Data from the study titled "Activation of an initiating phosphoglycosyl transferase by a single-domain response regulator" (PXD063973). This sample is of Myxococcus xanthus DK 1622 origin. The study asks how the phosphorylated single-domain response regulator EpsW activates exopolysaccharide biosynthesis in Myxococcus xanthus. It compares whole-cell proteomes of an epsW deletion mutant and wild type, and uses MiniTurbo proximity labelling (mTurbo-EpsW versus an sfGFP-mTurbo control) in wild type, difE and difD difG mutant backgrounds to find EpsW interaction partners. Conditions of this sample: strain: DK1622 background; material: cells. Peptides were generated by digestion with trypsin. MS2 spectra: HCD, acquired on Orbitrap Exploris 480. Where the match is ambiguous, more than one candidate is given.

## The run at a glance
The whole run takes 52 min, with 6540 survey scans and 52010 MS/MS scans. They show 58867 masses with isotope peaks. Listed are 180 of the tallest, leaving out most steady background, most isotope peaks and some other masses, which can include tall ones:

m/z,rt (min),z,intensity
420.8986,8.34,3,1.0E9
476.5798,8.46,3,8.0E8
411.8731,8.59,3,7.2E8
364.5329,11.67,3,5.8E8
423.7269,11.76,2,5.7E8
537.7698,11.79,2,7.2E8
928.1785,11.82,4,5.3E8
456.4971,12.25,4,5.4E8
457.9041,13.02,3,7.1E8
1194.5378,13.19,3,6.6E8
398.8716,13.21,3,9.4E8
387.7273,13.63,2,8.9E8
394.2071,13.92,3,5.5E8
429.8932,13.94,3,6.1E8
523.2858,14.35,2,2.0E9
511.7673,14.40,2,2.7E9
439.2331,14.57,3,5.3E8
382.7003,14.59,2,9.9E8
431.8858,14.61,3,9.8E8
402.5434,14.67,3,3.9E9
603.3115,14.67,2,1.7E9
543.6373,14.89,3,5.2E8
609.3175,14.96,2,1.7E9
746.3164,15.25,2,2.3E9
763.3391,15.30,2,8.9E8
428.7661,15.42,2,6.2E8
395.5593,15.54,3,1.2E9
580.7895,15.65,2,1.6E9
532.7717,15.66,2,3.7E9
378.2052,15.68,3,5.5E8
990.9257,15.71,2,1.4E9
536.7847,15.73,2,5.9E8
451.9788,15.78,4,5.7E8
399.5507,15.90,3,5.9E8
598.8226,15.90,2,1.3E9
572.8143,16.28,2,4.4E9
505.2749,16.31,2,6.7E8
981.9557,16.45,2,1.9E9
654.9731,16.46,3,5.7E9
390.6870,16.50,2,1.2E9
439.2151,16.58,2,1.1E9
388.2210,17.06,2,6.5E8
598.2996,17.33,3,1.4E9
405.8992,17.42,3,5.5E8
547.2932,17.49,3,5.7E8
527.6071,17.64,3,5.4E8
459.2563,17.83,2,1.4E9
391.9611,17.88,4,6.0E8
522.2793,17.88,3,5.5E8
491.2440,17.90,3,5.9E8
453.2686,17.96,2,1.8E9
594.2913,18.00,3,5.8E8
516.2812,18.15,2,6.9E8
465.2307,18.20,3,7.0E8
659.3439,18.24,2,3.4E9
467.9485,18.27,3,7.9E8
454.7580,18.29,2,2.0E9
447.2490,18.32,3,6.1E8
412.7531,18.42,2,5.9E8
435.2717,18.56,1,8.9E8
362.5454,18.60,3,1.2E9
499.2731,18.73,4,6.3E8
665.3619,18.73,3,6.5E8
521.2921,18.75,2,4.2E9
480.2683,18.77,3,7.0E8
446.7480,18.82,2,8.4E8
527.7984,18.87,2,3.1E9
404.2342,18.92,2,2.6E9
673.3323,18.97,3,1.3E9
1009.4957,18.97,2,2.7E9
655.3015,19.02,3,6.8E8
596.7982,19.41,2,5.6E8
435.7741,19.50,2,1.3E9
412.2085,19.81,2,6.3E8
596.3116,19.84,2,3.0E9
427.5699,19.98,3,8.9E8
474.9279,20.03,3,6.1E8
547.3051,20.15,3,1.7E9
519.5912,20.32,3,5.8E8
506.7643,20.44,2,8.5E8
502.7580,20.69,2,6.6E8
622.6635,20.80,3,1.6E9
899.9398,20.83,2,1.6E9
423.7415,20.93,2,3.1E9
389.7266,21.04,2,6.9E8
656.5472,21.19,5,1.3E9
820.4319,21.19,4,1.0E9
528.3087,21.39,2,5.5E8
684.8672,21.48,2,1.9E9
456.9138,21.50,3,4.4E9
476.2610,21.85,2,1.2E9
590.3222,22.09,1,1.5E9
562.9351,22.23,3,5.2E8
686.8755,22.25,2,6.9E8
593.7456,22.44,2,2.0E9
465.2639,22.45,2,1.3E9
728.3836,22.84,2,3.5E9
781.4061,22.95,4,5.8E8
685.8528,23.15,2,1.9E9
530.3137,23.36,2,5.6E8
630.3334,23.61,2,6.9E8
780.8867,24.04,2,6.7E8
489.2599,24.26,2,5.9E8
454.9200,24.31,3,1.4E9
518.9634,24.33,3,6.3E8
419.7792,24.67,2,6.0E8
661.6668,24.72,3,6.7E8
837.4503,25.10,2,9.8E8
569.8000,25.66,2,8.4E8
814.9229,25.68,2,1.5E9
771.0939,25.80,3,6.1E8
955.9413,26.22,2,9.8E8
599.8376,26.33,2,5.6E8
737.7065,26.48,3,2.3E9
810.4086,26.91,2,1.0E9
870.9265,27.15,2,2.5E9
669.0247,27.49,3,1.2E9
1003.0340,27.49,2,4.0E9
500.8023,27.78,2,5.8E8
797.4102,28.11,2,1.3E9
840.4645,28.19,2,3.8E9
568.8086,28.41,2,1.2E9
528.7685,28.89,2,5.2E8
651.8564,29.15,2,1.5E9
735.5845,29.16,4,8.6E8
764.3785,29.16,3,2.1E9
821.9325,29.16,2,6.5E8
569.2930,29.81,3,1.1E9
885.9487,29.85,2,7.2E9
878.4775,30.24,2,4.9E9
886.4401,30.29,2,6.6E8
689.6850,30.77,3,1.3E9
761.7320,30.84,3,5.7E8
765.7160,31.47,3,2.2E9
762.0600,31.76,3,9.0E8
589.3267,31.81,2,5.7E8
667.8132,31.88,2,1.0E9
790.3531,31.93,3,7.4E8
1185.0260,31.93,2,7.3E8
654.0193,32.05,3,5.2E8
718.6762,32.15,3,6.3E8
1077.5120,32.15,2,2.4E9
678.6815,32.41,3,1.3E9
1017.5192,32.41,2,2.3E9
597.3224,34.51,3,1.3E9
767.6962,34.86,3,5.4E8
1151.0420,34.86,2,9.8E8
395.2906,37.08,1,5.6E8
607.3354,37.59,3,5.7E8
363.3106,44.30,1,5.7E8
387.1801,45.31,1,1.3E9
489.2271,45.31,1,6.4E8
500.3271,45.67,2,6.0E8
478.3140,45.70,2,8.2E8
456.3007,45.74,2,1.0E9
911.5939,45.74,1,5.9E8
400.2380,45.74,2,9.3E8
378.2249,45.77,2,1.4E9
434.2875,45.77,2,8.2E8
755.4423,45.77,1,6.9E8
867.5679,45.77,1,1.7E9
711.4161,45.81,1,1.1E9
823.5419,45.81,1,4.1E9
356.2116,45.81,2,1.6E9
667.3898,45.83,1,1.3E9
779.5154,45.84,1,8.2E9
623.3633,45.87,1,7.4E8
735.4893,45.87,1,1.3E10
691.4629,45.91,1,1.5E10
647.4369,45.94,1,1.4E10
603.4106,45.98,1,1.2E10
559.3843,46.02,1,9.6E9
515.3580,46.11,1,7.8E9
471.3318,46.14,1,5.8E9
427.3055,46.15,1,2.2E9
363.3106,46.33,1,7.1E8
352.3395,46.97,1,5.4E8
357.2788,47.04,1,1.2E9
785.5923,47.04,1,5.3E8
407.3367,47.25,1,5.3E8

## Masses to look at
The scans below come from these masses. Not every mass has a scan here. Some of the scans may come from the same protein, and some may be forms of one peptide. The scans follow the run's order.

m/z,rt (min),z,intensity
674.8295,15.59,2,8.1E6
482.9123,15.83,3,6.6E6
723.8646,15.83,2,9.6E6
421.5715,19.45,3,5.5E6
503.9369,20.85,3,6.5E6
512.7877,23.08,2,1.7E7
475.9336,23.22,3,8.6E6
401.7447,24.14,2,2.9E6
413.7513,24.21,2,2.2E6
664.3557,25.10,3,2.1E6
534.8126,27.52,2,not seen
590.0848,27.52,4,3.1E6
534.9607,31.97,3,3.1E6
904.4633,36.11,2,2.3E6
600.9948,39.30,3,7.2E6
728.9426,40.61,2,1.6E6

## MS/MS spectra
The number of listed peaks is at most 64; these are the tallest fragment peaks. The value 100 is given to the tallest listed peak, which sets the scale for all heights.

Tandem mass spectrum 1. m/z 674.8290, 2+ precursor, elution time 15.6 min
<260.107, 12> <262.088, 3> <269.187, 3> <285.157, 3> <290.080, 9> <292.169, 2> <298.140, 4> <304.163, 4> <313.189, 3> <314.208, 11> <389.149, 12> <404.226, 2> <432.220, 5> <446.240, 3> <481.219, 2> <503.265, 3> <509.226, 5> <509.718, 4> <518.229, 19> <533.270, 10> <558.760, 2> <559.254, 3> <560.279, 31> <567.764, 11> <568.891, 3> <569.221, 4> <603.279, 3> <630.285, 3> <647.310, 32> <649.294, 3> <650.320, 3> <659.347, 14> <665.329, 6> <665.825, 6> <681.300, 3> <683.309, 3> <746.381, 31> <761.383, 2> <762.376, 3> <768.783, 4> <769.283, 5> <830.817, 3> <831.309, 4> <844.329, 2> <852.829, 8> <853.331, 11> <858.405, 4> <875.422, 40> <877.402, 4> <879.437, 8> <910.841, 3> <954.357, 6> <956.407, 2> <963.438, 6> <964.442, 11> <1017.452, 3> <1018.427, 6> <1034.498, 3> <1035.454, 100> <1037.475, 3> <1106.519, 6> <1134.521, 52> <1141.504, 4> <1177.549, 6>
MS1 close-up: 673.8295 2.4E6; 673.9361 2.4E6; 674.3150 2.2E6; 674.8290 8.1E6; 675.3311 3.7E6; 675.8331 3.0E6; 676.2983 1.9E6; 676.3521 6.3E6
Fragment assignments: 260.11 (int. VC(+57.02)) | 262.09 (int. C(+57.02)E-CO) | 290.08 (int. C(+57.02)E) | 304.16 (y2) | 314.21 (b3) | 389.15 (int. VC(+57.02)E) | 432.22 (y3) | 509.23 (y8-H2O^2) | 509.72 (y8-NH3^2) | 518.23 (y8^2) | 533.27 (y4) | 558.76 (y9-H2O^2) | 559.25 (y9-NH3^2) | 567.76 (y9^2) | 603.28 (b5) | 630.29 (y5-NH3) | 647.31 (y5) | 665.83 (parent-H2O^2) | 746.38 (y6) | 875.42 (y7) | 1017.45 (y8-H2O) | 1018.43 (y8-NH3) | 1035.45 (y8) | 1134.52 (y9)
Peptide matches: {"TLVC(+57.02)EVNTQER": 0.99}
From: arsenite-transporting ATPase (MXAN_5817, Q1D069)

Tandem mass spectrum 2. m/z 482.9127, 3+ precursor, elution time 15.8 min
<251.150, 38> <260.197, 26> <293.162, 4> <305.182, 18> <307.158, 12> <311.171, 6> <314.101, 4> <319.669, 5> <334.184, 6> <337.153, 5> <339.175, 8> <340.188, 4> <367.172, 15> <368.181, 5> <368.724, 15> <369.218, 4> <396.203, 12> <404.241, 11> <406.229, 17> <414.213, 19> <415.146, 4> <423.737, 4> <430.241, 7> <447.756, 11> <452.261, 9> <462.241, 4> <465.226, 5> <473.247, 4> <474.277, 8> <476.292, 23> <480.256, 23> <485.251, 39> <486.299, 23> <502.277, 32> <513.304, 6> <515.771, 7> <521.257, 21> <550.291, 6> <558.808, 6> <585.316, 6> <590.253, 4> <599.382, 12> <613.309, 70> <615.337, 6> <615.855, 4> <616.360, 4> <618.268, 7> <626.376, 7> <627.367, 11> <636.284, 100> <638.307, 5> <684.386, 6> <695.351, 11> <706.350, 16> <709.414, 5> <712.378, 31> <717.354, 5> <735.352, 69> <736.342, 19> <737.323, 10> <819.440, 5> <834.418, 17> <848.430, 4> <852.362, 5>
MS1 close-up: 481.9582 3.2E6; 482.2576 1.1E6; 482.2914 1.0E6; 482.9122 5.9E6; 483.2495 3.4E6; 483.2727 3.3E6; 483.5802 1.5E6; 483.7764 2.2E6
Fragment assignments: 251.15 (b2) | 305.18 (y3) | 307.16 (b5^2) | 368.18 (y7^2) | 396.20 (b3-H2O) | 406.23 (y4) | 414.21 (b3) | 485.25 (b4) | 521.26 (y5) | 585.32 (a5) | 613.31 (b5) | 618.27 (y6-H2O) | 636.28 (y6) | 684.39 (a6) | 695.35 (b6-NH3) | 712.38 (b6) | 735.35 (y7) | 834.42 (y8)
Peptide matches: {"HIYAQVVDDTTGK": 0.99}
From: Large ribosomal subunit protein uL18 (rplR, Q1D759)
Probably co-isolated: ASAHIPELK, 2+, precursor 483.28. Ions: 260.20 (y2) | 367.17 (b4) | 480.26 (b5) | 706.35 (b7) | 819.44 (b8)

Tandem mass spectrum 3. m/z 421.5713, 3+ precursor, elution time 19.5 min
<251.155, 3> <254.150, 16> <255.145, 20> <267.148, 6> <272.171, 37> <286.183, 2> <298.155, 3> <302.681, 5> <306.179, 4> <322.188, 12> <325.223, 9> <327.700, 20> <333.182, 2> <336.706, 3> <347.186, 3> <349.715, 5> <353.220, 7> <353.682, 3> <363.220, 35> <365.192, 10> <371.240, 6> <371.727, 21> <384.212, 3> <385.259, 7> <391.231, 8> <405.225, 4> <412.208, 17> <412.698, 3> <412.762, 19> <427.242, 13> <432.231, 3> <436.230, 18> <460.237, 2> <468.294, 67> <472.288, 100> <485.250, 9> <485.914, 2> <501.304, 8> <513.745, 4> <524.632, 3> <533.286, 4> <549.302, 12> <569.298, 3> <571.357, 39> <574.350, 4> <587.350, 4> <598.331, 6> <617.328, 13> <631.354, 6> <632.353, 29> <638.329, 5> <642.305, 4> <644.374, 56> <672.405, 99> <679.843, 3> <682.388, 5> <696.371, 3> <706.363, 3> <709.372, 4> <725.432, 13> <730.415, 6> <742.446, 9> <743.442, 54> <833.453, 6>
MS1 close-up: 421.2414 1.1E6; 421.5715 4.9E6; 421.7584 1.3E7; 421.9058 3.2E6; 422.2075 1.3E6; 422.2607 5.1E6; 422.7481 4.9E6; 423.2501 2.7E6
Fragment assignments: 255.15 (y2-NH3) | 267.15 (b5^2) | 272.17 (y2) | 322.19 (int. LHA) | 347.19 (b3-H2O) | 365.19 (b3) | 371.24 (y3) | 405.23 (int. HAPV) | 436.23 (b4) | 468.29 (y4) | 533.29 (b5) | 631.35 (y5) | 632.35 (b6) | 730.42 (y6)
Peptide matches: {"NLHAPVYPVPR": 0.99}
From: arsenite-transporting ATPase (MXAN_5817, Q1D069)

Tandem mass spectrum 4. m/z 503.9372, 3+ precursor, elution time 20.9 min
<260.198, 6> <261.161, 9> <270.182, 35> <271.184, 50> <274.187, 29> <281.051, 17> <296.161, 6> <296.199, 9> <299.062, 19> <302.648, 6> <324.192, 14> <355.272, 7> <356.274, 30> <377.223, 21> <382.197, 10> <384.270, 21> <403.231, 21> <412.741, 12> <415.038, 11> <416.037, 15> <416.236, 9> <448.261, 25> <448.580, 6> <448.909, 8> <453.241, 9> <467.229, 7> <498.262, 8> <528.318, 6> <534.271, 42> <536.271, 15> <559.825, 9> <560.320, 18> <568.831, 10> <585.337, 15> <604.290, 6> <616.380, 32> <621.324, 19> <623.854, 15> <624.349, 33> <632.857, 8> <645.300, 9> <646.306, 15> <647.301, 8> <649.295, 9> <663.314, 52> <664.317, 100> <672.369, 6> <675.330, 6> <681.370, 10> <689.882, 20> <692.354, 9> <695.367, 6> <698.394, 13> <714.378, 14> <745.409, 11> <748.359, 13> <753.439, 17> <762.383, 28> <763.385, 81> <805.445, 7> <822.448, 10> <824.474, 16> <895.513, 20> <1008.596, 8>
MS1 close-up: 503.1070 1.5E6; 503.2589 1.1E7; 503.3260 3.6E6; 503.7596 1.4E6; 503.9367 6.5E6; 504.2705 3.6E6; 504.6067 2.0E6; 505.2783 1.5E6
Fragment assignments: 377.22 (y7^2) | 412.74 (y8^2) | 448.26 (y9^2) | 498.26 (parent-NH3^3) | 559.83 (y11-H2O^2) | 560.32 (y11-NH3^2) | 568.83 (y11^2) | 616.38 (y6) | 623.85 (y12-H2O^2) | 624.35 (y12-NH3^2) | 632.86 (y12^2) | 681.37 (y13-NH3^2) | 689.88 (y13^2) | 753.44 (y7) | 824.47 (y8) | 895.51 (y9) | 1008.60 (y10)
Peptide matches: {"MNQQLAAHLGSIAR": 0.99}
From: DNA-binding protein (MXAN_1894, Q1DB34)
Probably co-isolated: ELVEMEVR, 2+, precursor 502.76. Ions: 274.19 (y2) | 403.23 (y3) | 534.27 (y4) | 663.31 (y5) | 762.38 (y6)

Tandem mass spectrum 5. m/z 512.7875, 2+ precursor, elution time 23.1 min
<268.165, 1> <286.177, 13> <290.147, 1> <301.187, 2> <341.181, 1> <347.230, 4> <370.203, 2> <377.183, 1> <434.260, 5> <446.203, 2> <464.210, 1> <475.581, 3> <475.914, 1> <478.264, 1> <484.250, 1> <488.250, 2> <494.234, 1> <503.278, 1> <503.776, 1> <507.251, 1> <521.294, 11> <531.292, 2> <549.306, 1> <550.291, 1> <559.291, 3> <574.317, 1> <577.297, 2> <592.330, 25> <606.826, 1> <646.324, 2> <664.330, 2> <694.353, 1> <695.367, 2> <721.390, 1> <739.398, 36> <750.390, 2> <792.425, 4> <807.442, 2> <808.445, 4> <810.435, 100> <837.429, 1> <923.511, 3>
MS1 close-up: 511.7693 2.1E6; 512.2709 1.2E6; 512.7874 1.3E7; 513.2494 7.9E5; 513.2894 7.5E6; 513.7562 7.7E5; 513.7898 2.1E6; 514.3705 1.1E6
Fragment assignments: 268.17 (b3-H2O) | 286.18 (b3) | 347.23 (y3) | 370.20 (y7^2) | 377.18 (int. AFAS) | 434.26 (y4) | 503.28 (y5-H2O) | 521.29 (y5) | 574.32 (y6-H2O) | 592.33 (y6) | 721.39 (y7-H2O) | 739.40 (y7) | 792.43 (y8-H2O) | 810.44 (y8) | 923.51 (y9)
Peptide matches: {"TLAFASSLSK": 0.99}
From: Large ribosomal subunit protein uL18 (rplR, Q1D759)

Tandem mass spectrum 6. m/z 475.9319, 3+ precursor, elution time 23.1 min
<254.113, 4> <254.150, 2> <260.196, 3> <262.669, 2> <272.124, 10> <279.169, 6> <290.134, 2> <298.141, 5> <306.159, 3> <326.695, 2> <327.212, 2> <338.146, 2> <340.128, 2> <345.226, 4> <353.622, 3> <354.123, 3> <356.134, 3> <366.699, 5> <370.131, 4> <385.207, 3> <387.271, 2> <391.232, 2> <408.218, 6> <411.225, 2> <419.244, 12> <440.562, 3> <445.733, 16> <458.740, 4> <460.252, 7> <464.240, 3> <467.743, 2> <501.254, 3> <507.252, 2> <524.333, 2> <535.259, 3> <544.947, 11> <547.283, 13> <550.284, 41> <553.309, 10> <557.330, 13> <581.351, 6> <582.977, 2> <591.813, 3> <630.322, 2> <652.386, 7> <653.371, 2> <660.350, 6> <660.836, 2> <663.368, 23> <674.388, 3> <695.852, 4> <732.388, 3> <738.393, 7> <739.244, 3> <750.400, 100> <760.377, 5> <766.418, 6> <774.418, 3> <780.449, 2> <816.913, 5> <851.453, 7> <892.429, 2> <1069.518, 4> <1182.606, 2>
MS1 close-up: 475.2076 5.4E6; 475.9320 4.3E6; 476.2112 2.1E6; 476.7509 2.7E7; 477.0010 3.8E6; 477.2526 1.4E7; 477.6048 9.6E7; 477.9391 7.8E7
Fragment assignments: 326.70 (b6^2) | 327.21 (b3) | 345.23 (y3) | 460.25 (y4) | 547.28 (y5) | 550.28 (y10^2) | 553.31 (b5) | 652.39 (b6) | 766.42 (b7) | 774.42 (y7)
Peptide matches: {"GRLPEVNLSDVAR": 0.99}
From: Transcriptional regulator, AraC family (MXAN_0631, Q1DEM4)

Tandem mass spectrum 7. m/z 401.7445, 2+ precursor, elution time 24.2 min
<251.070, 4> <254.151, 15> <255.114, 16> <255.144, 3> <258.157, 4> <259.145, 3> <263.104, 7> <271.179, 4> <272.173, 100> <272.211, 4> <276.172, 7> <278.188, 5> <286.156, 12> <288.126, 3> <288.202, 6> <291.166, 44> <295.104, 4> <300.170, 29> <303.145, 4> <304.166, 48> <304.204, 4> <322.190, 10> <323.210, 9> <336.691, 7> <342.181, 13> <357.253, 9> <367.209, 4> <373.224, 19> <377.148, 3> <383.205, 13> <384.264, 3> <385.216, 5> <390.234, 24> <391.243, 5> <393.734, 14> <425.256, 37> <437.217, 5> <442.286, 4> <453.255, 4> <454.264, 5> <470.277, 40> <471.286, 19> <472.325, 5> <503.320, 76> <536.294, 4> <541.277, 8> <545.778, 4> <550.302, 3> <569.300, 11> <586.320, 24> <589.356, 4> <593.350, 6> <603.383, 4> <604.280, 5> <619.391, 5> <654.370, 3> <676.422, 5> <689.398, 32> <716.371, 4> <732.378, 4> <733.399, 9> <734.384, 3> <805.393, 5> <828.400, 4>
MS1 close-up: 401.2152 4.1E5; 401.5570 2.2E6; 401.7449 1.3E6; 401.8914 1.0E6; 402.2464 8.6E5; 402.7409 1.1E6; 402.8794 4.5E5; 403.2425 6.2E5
Fragment assignments: 272.17 (a2) | 291.17 (y3) | 300.17 (b2) | 336.69 (y6-NH3^2) | 390.23 (y4) | 503.32 (y5) | 689.40 (y6)
Peptide matches: {"LWIVSGK": 0.90}
From: arsenite-transporting ATPase (MXAN_5817, Q1D069)

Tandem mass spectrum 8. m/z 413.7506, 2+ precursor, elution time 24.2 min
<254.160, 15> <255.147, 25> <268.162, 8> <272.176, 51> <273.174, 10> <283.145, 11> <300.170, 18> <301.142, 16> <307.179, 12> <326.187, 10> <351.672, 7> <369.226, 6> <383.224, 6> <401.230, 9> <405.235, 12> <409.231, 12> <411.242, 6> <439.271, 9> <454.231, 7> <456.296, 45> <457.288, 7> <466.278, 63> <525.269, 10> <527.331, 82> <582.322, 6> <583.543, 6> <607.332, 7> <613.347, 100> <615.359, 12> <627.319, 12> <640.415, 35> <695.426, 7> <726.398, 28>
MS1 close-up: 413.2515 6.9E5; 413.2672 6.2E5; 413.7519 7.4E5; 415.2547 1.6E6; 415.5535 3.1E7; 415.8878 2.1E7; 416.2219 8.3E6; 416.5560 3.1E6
Fragment assignments: 272.18 (a2) | 300.17 (b2) | 405.24 (parent-NH3^2) | 439.27 (y4-NH3) | 456.30 (y4) | 527.33 (y5) | 640.42 (y6)
Peptide matches: {"WLAPAIR": 0.95}
From: Acyl-CoA dehydrogenase (MXAN_3048, Q1D7W7)

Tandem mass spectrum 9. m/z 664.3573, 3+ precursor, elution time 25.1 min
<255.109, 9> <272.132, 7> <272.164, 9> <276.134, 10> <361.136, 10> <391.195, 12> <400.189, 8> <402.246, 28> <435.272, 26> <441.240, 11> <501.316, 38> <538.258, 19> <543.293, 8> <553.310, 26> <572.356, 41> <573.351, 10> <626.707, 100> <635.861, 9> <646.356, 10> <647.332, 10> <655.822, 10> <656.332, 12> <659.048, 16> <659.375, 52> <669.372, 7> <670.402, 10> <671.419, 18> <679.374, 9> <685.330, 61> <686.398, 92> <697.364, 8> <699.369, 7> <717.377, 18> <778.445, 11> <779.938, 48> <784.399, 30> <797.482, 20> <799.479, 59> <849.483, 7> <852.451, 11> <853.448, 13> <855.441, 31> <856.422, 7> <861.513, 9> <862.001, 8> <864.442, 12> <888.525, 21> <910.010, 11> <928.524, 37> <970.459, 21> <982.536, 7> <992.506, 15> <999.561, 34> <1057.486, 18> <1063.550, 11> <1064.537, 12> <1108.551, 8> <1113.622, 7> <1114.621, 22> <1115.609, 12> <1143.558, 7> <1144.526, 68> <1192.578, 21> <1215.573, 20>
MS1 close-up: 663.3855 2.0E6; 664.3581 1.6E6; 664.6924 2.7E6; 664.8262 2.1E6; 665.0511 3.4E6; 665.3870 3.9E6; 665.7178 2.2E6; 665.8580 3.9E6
Fragment assignments: 402.25 (y3) | 501.32 (y4) | 572.36 (y5) | 669.37 (y6-NH3) | 686.40 (y6) | 699.37 (b7-H2O) | 717.38 (b7) | 799.48 (y7) | 864.44 (b8) | 928.52 (y8) | 982.54 (y9-NH3) | 992.51 (b9) | 999.56 (y9) | 1063.55 (b10) | 1192.58 (b11)
Peptide matches: {"LKEASTSFQAELNAVQVR": 0.99}
From: Transcriptional regulator, AraC family (MXAN_0631, Q1DEM4)

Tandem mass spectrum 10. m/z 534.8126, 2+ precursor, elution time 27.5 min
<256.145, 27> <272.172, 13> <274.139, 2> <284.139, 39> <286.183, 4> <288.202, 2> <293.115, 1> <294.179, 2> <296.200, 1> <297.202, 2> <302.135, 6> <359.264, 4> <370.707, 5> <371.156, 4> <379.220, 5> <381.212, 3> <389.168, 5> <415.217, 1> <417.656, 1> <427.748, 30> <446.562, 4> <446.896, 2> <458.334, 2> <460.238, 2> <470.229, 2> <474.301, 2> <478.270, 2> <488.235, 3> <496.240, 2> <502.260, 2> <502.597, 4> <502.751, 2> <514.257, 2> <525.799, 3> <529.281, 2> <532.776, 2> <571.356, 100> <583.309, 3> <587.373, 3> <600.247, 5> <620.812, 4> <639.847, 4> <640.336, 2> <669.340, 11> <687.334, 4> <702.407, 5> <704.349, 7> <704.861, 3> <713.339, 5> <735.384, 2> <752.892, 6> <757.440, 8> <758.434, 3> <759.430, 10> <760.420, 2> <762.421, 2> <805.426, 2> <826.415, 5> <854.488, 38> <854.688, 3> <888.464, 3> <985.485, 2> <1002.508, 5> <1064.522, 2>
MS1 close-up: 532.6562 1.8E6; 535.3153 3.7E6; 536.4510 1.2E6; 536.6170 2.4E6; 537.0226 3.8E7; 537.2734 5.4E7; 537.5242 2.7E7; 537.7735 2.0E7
Fragment assignments: 256.15 (int. PW-CO) | 284.14 (int. PW) | 286.18 (y5^2) | 294.18 (b3-H2O) | 370.71 (y6-NH3^2) | 379.22 (y6^2) | 427.75 (y7^2) | 474.30 (y4) | 478.27 (y8^2) | 525.80 (parent-H2O^2) | 571.36 (y5) | 757.44 (y6) | 854.49 (y7)
Peptide matches: {"LTPWPVTVR": 0.98}
From: Rieske 2Fe-2S domain protein (MXAN_2788, Q1D8L8)
Probably co-isolated: SVSDVLNEGDEVLVK, 3+, precursor 534.94. Ions: 274.14 (b3) | 359.26 (y3) | 389.17 (b4) | 458.33 (y4) | 488.24 (b5) | 587.37 (y5) | 702.41 (y6) | 759.43 (y7) | 888.46 (y8) | 1002.51 (y9)

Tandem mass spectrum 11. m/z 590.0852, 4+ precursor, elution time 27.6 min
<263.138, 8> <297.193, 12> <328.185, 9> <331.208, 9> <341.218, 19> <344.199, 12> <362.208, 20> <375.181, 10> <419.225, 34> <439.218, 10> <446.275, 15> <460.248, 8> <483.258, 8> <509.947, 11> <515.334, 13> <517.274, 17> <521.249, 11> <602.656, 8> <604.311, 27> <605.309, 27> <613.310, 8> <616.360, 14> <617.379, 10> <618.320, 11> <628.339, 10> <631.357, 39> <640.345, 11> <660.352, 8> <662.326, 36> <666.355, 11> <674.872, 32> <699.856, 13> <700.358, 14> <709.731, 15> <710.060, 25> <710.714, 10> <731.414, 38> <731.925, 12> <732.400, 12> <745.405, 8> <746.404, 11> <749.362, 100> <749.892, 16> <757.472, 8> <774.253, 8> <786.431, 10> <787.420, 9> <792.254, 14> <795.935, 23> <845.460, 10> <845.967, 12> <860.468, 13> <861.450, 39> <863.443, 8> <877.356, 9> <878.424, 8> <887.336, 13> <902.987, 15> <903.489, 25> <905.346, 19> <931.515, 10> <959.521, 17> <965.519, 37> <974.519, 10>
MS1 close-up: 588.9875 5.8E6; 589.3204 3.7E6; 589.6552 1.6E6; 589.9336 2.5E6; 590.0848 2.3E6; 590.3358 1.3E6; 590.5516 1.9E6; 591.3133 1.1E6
Fragment assignments: 297.19 (int. PAK) | 328.19 (int. VLD) | 341.22 (b3) | 460.25 (y4) | 483.26 (y9^2) | 631.36 (y12^2) | 666.36 (y13-NH3^2) | 674.87 (y13^2) | 731.41 (y7) | 787.42 (y15-NH3^2) | 795.94 (y15^2) | 845.46 (y16^2) | 845.97 (y16^2 iso1) | 902.99 (y17^2) | 903.49 (y17^2 iso1) | 959.52 (y18^2) | 965.52 (y9)
Peptide matches: {"LVQVLDVELSPAKPHASLVDAR": 0.90}
From: Transcriptional regulator, AraC family (MXAN_0631, Q1DEM4)

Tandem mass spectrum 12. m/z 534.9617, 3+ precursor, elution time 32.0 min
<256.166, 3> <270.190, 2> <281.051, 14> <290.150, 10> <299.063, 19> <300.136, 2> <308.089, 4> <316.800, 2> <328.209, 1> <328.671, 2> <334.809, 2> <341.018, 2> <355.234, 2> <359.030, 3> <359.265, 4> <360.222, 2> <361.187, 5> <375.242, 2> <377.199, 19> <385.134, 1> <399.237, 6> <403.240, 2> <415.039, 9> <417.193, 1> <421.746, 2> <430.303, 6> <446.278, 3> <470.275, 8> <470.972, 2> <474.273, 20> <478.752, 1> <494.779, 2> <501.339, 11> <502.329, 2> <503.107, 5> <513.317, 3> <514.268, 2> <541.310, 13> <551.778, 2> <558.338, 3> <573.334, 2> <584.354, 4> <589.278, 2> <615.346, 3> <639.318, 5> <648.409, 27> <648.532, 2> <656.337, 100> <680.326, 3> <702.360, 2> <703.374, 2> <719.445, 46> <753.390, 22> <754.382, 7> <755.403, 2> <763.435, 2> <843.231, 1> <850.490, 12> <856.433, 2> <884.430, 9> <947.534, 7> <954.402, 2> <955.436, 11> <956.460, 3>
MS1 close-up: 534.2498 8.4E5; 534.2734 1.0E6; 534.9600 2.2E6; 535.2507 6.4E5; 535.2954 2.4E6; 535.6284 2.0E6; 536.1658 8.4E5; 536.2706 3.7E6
Fragment assignments: 256.17 (int. AAL) | 270.19 (b2) | 290.15 (int. AFA) | 300.14 (int. PMA) | 328.67 (b6^2) | 355.23 (int. AALV) | 359.27 (y3) | 361.19 (int. AFAA) | 377.20 (b7^2) | 399.24 (b3) | 430.30 (y4) | 470.28 (b4) | 474.27 (y9^2) | 501.34 (y5) | 513.32 (a5) | 541.31 (b5) | 551.78 (b10^2) | 589.28 (int. PMAFAA) | 648.41 (y6) | 656.34 (b6) | 719.45 (y7) | 753.39 (b7) | 850.49 (y8) | 856.43 (a8) | 884.43 (b8) | 947.53 (y9)
Peptide matches: {"RLEAADPMAFAALVK": 0.99}
From: Transcriptional regulator, AraC family (MXAN_0631, Q1DEM4)

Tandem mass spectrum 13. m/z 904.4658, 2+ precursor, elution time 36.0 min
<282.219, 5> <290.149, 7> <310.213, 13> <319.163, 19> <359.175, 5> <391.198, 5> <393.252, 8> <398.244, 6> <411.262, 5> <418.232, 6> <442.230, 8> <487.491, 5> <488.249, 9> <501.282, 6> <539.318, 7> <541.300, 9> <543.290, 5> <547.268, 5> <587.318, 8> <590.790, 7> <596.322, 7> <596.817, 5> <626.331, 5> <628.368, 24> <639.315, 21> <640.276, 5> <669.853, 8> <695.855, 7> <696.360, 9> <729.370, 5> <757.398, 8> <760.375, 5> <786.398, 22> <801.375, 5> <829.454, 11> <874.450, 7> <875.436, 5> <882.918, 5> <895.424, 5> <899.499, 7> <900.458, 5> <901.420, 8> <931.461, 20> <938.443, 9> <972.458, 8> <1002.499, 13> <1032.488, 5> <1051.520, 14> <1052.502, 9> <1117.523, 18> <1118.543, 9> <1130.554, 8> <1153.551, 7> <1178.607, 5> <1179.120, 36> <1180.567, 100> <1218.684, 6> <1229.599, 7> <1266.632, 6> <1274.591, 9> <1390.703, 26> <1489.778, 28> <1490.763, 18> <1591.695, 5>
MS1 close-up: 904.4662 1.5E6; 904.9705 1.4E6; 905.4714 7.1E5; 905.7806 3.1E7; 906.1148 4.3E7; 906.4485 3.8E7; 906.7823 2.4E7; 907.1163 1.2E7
Fragment assignments: 310.21 (int. PLV) | 319.16 (y4) | 359.18 (int. QVM) | 411.26 (int. PLVT) | 418.23 (y5) | 442.23 (b4) | 539.32 (int. PLVTGA) | 541.30 (b5) | 590.79 (b10^2) | 628.37 (y7) | 639.32 (b11^2) | 695.86 (b12^2) | 696.36 (b12^2 iso1) | 757.40 (y8) | 801.38 (b7) | 938.44 (b8) | 1051.52 (b9) | 1180.57 (b10) | 1390.70 (b12) | 1489.78 (b13)
Peptide matches: {"AIEQVMEHLEPLVTGAA": 0.99}
From: arsenite-transporting ATPase (MXAN_5817, Q1D069)

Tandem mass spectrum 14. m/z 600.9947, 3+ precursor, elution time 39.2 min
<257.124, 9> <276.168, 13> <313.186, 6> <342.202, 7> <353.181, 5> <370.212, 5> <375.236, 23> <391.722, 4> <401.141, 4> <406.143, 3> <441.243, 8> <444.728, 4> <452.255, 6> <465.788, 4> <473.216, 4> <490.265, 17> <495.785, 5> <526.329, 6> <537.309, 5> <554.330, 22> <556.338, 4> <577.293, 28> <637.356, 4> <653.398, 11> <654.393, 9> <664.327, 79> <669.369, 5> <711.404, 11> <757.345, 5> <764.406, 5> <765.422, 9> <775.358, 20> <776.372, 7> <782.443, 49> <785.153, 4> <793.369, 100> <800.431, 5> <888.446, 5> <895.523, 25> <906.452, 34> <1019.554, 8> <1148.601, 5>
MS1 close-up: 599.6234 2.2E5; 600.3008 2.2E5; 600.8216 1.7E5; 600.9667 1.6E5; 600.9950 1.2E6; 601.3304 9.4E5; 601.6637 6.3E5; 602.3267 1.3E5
Fragment assignments: none
Peptide matches: none found

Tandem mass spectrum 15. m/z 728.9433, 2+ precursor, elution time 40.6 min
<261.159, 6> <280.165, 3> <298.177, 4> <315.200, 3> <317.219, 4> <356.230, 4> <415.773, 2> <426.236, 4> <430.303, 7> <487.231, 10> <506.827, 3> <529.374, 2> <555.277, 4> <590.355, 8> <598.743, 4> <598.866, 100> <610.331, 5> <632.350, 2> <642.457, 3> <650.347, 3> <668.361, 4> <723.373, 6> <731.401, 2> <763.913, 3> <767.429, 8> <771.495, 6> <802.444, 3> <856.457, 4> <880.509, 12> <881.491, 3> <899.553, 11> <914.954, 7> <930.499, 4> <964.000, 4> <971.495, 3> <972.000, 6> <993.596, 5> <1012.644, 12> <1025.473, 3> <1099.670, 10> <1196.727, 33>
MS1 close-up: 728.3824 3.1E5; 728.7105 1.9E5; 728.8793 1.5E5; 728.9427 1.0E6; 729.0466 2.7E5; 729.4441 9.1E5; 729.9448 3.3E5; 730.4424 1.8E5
Fragment assignments: 261.16 (b2) | 280.17 (int. IPS-H2O) | 298.18 (int. IPS) | 317.22 (y3) | 426.24 (int. PSLQ) | 430.30 (y4) | 506.83 (y9^2) | 529.37 (y5) | 555.28 (int. PSLQE) | 590.36 (y11-NH3^2) | 598.87 (y11^2) | 642.46 (y6) | 668.36 (int. PSLQEL) | 771.50 (y7) | 899.55 (y8) | 1012.64 (y9) | 1099.67 (y10) | 1196.73 (y11)
Peptide matches: {"FIPSLQELVLLGK": 0.99}
From: arsenite-transporting ATPase (MXAN_5817, Q1D069)

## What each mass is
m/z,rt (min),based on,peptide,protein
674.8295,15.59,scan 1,TLVC(+57.02)EVNTQER,arsenite-transporting ATPase (Q1D069)
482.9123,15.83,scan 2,HIYAQVVDDTTGK,rplR
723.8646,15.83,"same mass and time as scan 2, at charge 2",HIYAQVVDDTTGK,rplR
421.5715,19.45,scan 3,NLHAPVYPVPR,arsenite-transporting ATPase (Q1D069)
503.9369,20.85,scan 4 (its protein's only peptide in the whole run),MNQQLAAHLGSIAR,DNA-binding protein (Q1DB34) (rests on one peptide)
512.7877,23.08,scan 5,TLAFASSLSK,rplR
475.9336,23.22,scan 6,GRLPEVNLSDVAR,"Transcriptional regulator, AraC family (Q1DEM4)"
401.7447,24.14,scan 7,LWIVSGK,arsenite-transporting ATPase (Q1D069)
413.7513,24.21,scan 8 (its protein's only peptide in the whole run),WLAPAIR,Acyl-CoA dehydrogenase (Q1D7W7) (rests on one peptide)
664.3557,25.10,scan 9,LKEASTSFQAELNAVQVR,"Transcriptional regulator, AraC family (Q1DEM4)"
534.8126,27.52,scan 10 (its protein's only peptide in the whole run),LTPWPVTVR,Rieske 2Fe-2S domain protein (Q1D8L8) (rests on one peptide)
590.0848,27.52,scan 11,LVQVLDVELSPAKPHASLVDAR,"Transcriptional regulator, AraC family (Q1DEM4)"
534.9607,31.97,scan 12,RLEAADPMAFAALVK,"Transcriptional regulator, AraC family (Q1DEM4)"
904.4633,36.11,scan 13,AIEQVMEHLEPLVTGAA,arsenite-transporting ATPase (Q1D069)
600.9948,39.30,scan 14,unknown,-
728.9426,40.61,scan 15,FIPSLQELVLLGK,arsenite-transporting ATPase (Q1D069)

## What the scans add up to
- Scans 1, 3, 7, 13 and 15: 5 peptides of arsenite-transporting ATPase (MXAN_5817, Q1D069). These scans cover residues 24-30, 53-63, 124-136, 283-293 and 303-319 of its 319 residues.
- Scans 2 and 5: 2 peptides of Large ribosomal subunit protein uL18 (rplR, Q1D759). These scans cover residues 36-58 of its 118 residues.
- Scans 6, 9, 11 and 12: 4 peptides of Transcriptional regulator, AraC family (MXAN_0631, Q1DEM4). These scans cover residues 4-40, 132-144 and 157-174 of its 257 residues.